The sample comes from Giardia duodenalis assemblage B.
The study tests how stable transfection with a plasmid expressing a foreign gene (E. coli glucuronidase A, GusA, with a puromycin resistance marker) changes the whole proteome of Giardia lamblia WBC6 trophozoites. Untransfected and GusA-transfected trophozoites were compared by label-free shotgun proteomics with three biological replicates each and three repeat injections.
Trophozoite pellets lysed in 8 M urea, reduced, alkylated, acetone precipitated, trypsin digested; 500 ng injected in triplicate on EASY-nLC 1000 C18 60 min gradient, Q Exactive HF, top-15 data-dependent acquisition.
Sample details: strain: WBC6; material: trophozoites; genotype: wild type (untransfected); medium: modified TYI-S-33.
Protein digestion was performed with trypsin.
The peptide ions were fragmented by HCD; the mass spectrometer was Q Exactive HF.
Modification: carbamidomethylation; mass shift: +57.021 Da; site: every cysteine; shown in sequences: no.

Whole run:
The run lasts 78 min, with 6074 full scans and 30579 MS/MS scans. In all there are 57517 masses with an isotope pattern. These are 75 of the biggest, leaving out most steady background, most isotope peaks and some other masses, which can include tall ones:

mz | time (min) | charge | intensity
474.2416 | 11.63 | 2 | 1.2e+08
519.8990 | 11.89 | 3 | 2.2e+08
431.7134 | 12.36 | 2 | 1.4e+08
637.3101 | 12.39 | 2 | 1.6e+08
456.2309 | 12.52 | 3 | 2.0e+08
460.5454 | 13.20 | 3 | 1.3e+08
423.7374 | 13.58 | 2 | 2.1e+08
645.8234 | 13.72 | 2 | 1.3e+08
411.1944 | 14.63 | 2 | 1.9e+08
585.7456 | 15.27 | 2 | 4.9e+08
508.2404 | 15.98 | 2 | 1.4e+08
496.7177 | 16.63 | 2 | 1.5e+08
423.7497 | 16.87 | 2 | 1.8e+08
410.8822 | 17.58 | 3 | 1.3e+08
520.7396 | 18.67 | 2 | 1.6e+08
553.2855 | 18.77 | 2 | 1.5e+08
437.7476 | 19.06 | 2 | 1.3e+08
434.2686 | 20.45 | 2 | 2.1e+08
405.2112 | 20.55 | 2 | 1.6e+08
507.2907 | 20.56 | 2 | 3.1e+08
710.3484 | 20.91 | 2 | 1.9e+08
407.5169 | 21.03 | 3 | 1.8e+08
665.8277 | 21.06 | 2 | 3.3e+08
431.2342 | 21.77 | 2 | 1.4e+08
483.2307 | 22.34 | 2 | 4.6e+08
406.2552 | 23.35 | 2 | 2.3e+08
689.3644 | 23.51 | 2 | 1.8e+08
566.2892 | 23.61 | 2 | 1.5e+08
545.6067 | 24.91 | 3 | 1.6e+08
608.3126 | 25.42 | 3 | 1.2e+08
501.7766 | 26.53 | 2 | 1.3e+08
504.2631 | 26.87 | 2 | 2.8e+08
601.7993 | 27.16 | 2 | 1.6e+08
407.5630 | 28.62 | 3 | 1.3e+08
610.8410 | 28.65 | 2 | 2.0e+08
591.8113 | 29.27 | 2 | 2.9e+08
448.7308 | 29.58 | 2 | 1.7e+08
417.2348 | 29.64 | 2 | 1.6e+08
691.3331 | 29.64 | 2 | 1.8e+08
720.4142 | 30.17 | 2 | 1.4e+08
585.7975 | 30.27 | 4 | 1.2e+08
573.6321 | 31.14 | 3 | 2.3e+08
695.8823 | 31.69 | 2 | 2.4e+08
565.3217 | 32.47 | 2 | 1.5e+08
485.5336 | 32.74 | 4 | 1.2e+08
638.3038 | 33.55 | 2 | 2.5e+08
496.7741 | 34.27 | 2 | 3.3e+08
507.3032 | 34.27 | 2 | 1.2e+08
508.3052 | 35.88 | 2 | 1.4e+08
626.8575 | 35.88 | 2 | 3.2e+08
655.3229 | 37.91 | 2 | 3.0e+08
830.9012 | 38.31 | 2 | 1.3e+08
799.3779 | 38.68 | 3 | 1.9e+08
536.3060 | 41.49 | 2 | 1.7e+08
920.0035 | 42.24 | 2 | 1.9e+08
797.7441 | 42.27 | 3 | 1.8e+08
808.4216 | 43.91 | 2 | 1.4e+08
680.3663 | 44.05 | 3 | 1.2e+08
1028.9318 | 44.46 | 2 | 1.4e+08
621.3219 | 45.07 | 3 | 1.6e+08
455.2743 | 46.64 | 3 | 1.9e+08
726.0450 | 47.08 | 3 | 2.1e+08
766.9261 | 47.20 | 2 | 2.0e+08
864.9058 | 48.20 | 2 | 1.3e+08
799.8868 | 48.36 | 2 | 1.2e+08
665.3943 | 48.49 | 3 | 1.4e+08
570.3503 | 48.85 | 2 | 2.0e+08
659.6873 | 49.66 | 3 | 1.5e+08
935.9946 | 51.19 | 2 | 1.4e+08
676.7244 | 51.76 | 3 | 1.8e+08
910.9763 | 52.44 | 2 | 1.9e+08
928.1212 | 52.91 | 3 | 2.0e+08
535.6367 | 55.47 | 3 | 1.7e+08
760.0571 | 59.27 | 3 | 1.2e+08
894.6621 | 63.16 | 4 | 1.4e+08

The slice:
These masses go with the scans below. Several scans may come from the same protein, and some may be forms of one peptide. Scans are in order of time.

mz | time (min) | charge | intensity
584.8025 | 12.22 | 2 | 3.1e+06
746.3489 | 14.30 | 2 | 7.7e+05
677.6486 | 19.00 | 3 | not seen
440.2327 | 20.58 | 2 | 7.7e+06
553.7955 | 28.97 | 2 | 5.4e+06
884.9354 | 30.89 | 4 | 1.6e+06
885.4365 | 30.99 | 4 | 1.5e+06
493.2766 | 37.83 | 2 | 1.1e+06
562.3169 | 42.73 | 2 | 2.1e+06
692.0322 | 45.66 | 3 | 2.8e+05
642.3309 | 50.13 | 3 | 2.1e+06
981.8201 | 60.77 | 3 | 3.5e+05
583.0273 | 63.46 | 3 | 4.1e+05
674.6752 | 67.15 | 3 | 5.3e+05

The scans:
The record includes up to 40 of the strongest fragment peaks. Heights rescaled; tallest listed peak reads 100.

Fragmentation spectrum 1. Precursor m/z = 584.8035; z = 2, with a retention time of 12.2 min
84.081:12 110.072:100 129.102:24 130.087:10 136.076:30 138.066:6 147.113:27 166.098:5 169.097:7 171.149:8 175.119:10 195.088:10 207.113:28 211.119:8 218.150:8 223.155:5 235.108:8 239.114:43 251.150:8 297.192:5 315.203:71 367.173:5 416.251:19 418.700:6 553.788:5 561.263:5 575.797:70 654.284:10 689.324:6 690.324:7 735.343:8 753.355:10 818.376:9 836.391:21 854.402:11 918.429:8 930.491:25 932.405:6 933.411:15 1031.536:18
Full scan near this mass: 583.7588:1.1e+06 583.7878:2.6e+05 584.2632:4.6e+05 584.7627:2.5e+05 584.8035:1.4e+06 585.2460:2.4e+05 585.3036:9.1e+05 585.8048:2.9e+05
Annotation:
  147.113 y1
  218.150 y2
  315.203 y3
  416.251 y4
  930.491 y10
  1031.536 y11
  239.114 b2
  367.173 b4
  654.284 b7
  753.355 b8
  854.402 b9
  129.102 y1-H2O
  130.087 y1-NH3
  297.192 y3-H2O
  735.343 b8-H2O
  836.391 b9-H2O
  418.700 b9-H2O++
  211.119 a2
  575.797 precursor-H2O++
  169.097 internal PA
  84.081 Imm-K-NH3
  110.072 Imm-H
Rank 1: HTGASEAVTPAK (secure, 99%)

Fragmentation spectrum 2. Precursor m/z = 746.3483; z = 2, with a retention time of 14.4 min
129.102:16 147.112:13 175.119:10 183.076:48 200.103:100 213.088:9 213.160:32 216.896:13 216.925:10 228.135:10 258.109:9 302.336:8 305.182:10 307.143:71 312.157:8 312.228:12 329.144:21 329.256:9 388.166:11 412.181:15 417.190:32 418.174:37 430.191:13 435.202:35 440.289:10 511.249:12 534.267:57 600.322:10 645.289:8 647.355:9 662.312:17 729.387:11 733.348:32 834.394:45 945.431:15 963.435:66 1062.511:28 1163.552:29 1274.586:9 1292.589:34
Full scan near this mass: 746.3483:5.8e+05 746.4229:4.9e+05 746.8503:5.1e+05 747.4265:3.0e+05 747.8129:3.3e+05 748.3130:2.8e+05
Annotation:
  147.112 y1
  305.182 y3
  662.312 y6
  733.348 y7
  834.394 y8
  963.435 y9
  1062.511 y10
  1163.552 y11
  1292.589 y12
  200.103 b2
  329.144 b3
  430.191 b4
  129.102 y1-H2O
  645.289 y6-NH3
  945.431 y9-H2O
  1274.586 y12-H2O
  183.076 b2-NH3
  412.181 b4-H2O
  511.249 b5-H2O
  258.109 internal QE
Rank 1: AQETVETAQNDASK (secure, 99%)

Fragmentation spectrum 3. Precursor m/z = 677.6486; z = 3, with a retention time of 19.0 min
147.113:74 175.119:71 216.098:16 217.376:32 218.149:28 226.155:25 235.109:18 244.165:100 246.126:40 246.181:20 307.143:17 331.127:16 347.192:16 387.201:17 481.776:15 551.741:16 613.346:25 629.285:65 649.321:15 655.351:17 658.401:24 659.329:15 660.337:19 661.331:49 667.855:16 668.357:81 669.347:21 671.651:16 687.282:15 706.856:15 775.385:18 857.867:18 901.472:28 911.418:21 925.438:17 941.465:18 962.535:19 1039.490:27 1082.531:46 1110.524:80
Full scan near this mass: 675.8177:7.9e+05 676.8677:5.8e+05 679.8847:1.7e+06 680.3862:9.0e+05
Annotation:
  147.113 y1
  246.181 y2
  901.472 y9
  706.856 y14++
  775.385 y15++
  687.282 b12++
  857.867 b16++
  671.651 precursor-H2O+++
Rank 1: ASYCHSISSHNEVNAGAVK (probable, 90%)

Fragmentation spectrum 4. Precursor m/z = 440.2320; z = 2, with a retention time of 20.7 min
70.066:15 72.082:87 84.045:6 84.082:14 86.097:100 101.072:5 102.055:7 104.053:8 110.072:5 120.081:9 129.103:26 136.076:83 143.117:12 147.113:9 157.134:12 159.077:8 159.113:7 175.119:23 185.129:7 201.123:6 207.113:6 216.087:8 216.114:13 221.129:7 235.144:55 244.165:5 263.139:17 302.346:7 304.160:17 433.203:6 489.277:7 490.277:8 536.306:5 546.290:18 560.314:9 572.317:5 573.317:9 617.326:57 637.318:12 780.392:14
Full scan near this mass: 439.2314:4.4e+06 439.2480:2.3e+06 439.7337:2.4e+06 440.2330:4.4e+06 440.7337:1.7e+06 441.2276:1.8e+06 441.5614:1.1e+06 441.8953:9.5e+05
Annotation:
  175.119 y1
  304.160 y2
  433.203 y3
  546.290 y4
  617.326 y5
  780.392 y6
  263.139 b2
  235.144 a2
  157.134 internal AL-CO
  185.129 internal AL
  72.082 Imm-V
  84.045 Imm-E-H2O
  86.097 Imm-L/I
  102.055 Imm-E
  136.076 Imm-Y
Rank 1: VYALEER (secure, 99%)

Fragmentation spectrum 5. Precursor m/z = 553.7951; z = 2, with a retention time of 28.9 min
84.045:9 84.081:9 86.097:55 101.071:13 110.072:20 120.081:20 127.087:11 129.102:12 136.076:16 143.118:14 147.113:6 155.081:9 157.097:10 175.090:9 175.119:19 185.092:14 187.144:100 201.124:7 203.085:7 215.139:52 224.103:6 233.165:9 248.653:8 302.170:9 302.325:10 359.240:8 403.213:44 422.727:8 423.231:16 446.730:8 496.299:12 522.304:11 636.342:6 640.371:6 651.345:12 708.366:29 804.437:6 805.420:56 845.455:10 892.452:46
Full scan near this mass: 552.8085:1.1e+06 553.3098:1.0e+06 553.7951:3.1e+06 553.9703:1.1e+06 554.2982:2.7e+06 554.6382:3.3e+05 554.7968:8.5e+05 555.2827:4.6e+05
Annotation:
  175.119 y1
  359.240 y3
  522.304 y4
  651.345 y5
  708.366 y6
  805.420 y7
  403.213 y7++
  892.452 y8
  446.730 y8++
  215.139 b2
  302.170 b3
  187.144 a2
  127.087 internal PG-CO
  155.081 internal PG
  157.097 internal SP-CO
  185.092 internal SP
  201.124 internal LS
  84.045 Imm-E-H2O
  86.097 Imm-L/I
  136.076 Imm-Y
Rank 1: TLSPGEYIAR (secure, 99%)

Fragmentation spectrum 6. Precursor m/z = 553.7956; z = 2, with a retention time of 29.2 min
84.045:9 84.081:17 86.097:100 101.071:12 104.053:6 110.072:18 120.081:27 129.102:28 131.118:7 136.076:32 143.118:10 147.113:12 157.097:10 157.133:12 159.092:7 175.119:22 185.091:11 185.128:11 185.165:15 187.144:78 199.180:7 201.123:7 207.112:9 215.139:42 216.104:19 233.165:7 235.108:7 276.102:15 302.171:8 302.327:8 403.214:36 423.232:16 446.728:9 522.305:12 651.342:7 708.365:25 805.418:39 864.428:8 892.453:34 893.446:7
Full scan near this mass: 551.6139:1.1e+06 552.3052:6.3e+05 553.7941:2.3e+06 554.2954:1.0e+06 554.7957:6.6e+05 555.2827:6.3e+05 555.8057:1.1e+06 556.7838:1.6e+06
The same precursor as scan 5 and at about the same time. Shared peaks include scan 5's y1, y4, y5, y6, y7, y7++, y8 and y8++.
Annotation:
  175.119 y1
  522.305 y4
  651.342 y5
  708.365 y6
  805.418 y7
  403.214 y7++
  892.453 y8
  446.728 y8++
  215.139 b2
  302.171 b3
  187.144 a2
  157.097 internal SP-CO
  157.133 internal IA-CO
  185.091 internal SP
  185.128 internal IA
  201.123 internal LS
  84.045 Imm-E-H2O
  86.097 Imm-L/I
  136.076 Imm-Y
Rank 1: TLSPGEYIAR (secure, 99%)

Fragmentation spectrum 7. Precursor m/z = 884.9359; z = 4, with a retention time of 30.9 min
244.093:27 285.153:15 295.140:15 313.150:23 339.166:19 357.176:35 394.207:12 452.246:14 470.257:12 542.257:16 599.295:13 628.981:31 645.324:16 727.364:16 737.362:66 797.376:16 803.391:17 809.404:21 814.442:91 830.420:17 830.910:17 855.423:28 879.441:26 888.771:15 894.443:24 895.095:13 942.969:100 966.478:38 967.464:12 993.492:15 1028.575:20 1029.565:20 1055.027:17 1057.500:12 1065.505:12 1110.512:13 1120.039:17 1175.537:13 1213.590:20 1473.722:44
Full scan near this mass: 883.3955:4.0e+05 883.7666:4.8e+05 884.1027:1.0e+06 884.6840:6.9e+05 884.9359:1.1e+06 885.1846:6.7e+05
Annotation:
  645.324 y6
  879.441 y8
  966.478 y9
  1473.722 y14
  737.362 y14++
  830.420 y16++
  894.443 y17++
  942.969 y18++
  628.981 y18+++
  993.492 y19++
  1213.590 y24++
  809.404 y24+++
  244.093 b2
  357.176 b3
  470.257 b4
  599.295 b5
  727.364 b6
  855.423 b7
  339.166 b3-H2O
  452.246 b4-H2O
  295.140 internal QPS-H2O
  313.150 internal QPS
  542.257 internal PNTGAT
Rank 1: ENILEQQPSAPNTGATPQSVPSSHVSPHVAQGDR with an M+1 precursor (probable, 90%)

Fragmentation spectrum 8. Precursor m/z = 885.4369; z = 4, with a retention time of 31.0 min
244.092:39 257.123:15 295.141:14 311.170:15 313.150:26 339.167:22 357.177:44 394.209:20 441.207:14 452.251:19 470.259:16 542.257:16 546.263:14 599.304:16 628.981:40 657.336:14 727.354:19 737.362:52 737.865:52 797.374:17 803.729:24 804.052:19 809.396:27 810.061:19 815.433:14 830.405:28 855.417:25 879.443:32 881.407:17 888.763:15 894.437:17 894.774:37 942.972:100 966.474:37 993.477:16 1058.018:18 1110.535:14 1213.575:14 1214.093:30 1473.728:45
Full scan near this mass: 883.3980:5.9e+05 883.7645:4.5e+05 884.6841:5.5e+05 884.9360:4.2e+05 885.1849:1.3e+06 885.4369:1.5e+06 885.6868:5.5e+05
Annotation:
  546.263 y5
  879.443 y8
  966.474 y9
  1473.728 y14
  737.362 y14++
  830.405 y16++
  894.437 y17++
  942.972 y18++
  628.981 y18+++
  993.477 y19++
  1213.575 y24++
  809.396 y24+++
  244.092 b2
  357.177 b3
  470.259 b4
  599.304 b5
  727.354 b6
  855.417 b7
  1110.535 b10
  339.167 b3-H2O
  452.251 b4-H2O
  257.123 internal QQ
  295.141 internal QPS-H2O
  313.150 internal QPS
  441.207 internal QQPS
  542.257 internal PNTGAT
  737.865 y14++ isotope
Rank 1: ENILEQQPSAPNTGATPQSVPSSHVSPHVAQGDR with an M+3 precursor (probable, 85%); alternatively ENILEQQPSAPN[+0.9840]TGATPQSVPSSHVSPHVAQGDR with an M+2 precursor (outside chance, 5%)
Deamidation and a 13C precursor both add about 1 Da.

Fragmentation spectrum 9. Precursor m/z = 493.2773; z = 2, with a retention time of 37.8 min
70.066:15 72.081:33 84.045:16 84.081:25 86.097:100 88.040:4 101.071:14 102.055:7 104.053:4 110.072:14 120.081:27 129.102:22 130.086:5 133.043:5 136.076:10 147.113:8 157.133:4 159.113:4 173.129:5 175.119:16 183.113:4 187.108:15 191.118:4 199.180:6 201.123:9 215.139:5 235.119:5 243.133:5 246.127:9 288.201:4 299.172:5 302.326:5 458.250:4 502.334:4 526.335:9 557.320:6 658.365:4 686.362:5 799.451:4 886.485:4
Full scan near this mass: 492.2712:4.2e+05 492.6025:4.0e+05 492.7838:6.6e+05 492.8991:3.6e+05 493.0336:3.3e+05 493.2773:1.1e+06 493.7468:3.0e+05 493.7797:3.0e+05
Annotation:
  175.119 y1
  458.250 y3
  557.320 y4
  686.362 y5
  799.451 y6
  886.485 y7
  187.108 b2
  159.113 a2
  173.129 internal SL-CO
  183.113 internal SL-H2O
  201.123 internal SL
  215.139 internal LE-CO
  243.133 internal LE
  70.066 Imm-P
  72.081 Imm-V
  84.045 Imm-E-H2O
  86.097 Imm-L/I
  102.055 Imm-E
Rank 1: VSLEVWPR (secure, 99%)

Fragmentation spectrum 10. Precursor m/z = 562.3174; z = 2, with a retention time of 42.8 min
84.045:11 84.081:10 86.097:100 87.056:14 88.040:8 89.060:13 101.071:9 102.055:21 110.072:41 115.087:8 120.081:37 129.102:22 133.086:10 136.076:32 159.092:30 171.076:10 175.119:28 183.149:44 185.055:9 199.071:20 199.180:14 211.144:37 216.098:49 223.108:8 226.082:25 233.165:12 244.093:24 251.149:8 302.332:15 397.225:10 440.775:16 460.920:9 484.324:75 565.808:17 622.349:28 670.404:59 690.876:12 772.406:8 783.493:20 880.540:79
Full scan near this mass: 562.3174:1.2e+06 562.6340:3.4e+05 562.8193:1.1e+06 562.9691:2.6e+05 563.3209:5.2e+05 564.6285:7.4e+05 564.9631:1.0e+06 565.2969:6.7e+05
Annotation:
  175.119 y1
  484.324 y4
  670.404 y5
  783.493 y6
  880.540 y7
  440.775 y7++
  244.093 b2
  226.082 b2-H2O
  87.056 a1
  216.098 a2
  183.149 internal PL-CO
  211.144 internal PL
  397.225 internal PLW
  84.045 Imm-E-H2O
  86.097 Imm-L/I
  102.055 Imm-E
  159.092 Imm-W
Rank 1: NEPLWPVIR (secure, 99%)

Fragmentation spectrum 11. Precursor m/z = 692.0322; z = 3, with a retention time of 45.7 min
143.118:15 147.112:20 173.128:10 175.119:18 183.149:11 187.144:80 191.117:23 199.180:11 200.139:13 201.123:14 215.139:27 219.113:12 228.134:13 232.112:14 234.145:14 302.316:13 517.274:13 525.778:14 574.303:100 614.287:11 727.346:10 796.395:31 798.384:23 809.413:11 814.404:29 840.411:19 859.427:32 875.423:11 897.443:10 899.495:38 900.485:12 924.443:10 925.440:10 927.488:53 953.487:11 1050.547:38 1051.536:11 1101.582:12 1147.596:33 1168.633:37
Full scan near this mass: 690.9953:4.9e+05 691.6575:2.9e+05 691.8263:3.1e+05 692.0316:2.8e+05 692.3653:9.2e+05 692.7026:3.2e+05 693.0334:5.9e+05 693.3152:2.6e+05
Annotation:
  147.112 y1
  234.145 y2
  840.411 y7
  953.487 y8
  1050.547 y9
  525.778 y9++
  1147.596 y10
  574.303 y10++
  614.287 b6
  814.404 b8
  927.488 b9
  796.395 b8-H2O
  899.495 a9
  173.128 internal LS-CO
  200.139 internal IN-CO
  201.123 internal LS
  228.134 internal IN
Rank 1: DGRGEVLSLPPIINSEYSK (probable, 90%)

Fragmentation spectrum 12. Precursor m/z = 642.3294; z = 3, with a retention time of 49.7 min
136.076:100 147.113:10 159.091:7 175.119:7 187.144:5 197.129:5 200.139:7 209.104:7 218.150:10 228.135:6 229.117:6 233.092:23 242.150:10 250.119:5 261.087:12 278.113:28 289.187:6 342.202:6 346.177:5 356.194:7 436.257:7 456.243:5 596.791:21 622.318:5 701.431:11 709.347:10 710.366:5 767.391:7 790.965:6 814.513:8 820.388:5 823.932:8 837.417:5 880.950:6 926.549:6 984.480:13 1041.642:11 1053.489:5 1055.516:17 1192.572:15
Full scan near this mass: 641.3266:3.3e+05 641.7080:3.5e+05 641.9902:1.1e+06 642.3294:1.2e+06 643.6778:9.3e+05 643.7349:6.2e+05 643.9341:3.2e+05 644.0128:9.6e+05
Annotation:
  147.113 y1
  218.150 y2
  289.187 y3
  436.257 y4
  622.318 y6
  709.347 y7
  837.417 y8
  984.480 y9
  1055.516 y10
  1192.572 y11
  596.791 y11++
  767.391 y14++
  823.932 y15++
  880.950 y16++
  278.113 b2
  200.139 y2-H2O
  346.177 y7-H2O++
  820.388 y8-NH3
  261.087 b2-NH3
  250.119 a2
  209.104 internal HA
  228.135 internal NL
  229.117 internal LD
  342.202 internal LDL
  456.243 internal NLDL
  136.076 Imm-Y
Rank 1: YNLDLIHAFQSGEFAAK with an M+1 precursor (secure, 99%)

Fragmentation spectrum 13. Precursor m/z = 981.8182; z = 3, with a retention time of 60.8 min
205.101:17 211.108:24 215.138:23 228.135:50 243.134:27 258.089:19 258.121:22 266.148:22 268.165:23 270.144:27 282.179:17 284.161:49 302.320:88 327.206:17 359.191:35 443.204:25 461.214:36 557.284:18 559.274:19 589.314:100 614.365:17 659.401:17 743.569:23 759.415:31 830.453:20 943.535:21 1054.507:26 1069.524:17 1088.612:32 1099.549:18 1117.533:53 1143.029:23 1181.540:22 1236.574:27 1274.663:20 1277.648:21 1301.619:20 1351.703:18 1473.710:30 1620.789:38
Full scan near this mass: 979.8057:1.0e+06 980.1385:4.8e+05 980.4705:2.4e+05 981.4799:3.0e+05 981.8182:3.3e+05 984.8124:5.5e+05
Annotation:
  589.314 y5
  759.415 y7
  830.453 y8
  943.535 y9
  1473.710 y14
  1620.789 y15
  1143.029 y20++
  1054.507 y19-NH3++
  284.161 b3-H2O
  268.165 internal GLP
  359.191 internal STVA
  443.204 internal PCGK
Rank 1: ISTVAWCYVELFTADDQLAGLPCGKK with an M+1 precursor (probable, 90%)

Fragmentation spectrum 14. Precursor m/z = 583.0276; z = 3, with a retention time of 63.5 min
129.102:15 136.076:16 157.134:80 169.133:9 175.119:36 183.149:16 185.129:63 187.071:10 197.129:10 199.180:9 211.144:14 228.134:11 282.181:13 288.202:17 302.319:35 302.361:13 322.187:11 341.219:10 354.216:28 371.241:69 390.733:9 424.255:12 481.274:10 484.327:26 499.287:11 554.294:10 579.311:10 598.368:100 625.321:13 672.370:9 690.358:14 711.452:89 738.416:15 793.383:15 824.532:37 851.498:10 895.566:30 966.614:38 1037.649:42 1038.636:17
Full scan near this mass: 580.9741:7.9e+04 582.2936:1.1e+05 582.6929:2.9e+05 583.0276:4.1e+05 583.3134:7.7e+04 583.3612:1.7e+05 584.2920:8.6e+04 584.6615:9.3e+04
Annotation:
  175.119 y1
  371.241 y3
  484.327 y4
  598.368 y5
  711.452 y6
  824.532 y7
  895.566 y8
  966.614 y9
  1037.649 y10
  185.129 b2
  499.287 b5
  851.498 b9
  354.216 y3-NH3
  481.274 b5-H2O
  579.311 b6-NH3
  157.134 a2
  169.133 internal PV-CO
  183.149 internal PL-CO
  197.129 internal PV
  211.144 internal PL
  228.134 internal LN
  282.181 internal PLA
  341.219 internal ILN
  424.255 internal NIPV
Rank 1: ALISNPLAAAILNIPVR with an M+1 precursor (secure, 99%)

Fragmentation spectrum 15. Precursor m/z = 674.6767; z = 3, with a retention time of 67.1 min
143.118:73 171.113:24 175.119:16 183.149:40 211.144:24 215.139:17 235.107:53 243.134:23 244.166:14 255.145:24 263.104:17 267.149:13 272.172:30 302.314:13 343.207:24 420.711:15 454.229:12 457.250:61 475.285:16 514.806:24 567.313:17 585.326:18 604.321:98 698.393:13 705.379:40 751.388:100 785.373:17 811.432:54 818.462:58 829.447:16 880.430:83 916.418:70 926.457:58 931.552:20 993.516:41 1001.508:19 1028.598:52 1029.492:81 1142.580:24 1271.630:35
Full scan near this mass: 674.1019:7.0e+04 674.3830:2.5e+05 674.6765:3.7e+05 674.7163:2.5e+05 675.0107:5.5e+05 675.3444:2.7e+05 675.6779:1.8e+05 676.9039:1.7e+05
Annotation:
  175.119 y1
  272.172 y2
  343.207 y3
  457.250 y4
  604.321 y5
  751.388 y6
  880.430 y7
  993.516 y8
  811.432 y13++
  926.457 y15++
  171.113 b2
  785.373 b7
  916.418 b8
  1029.492 b9
  1142.580 b10
  1271.630 b11
  255.145 y2-NH3
  143.118 a2
  1001.508 a9
  215.139 internal LE-CO
  243.134 internal LE
Rank 1: AVDDIRDMILEFFNAPR (secure, 99%)

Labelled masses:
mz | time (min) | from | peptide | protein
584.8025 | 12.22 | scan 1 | HTGASEAVTPAK | -
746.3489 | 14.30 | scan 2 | AQETVETAQNDASK | -
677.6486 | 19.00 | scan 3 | ASYCHSISSHNEVNAGAVK | -
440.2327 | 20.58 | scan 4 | VYALEER | -
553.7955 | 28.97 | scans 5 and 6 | TLSPGEYIAR | -
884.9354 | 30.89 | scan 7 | ENILEQQPSAPNTGATPQSVPSSHVSPHVAQGDR with an M+1 precursor | -
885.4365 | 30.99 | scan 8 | ENILEQQPSAPNTGATPQSVPSSHVSPHVAQGDR with an M+3 precursor | -
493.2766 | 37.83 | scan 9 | VSLEVWPR | -
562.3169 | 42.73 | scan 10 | NEPLWPVIR | phenylalanine--tRNA ligase (A0A132NP81)
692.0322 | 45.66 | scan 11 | DGRGEVLSLPPIINSEYSK | phenylalanine--tRNA ligase (A0A132NP81)
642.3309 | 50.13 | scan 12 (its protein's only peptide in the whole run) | YNLDLIHAFQSGEFAAK with an M+1 precursor | Molybdenum cofactor cysteine desulfurase/ NifS-like protein (A0A132NVJ6) (rests on one peptide)
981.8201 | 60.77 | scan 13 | ISTVAWCYVELFTADDQLAGLPCGKK with an M+1 precursor | -
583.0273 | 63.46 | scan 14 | ALISNPLAAAILNIPVR with an M+1 precursor | -
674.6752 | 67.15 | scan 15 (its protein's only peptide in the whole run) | AVDDIRDMILEFFNAPR | Molybdenum cofactor cysteine desulfurase/ NifS-like protein (A0A132NVJ6) (rests on one peptide)

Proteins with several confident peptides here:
- Scans 10 and 11: 2 peptides of phenylalanine--tRNA ligase (QR46_4193, A0A132NP81). These scans cover residues 207-234 of its 594 residues.
- Scans 12 and 15: 2 peptides of Molybdenum cofactor cysteine desulfurase/ NifS-like protein (QR46_1909, A0A132NVJ6). These scans cover residues 181-197 and 330-346 of its 629 residues.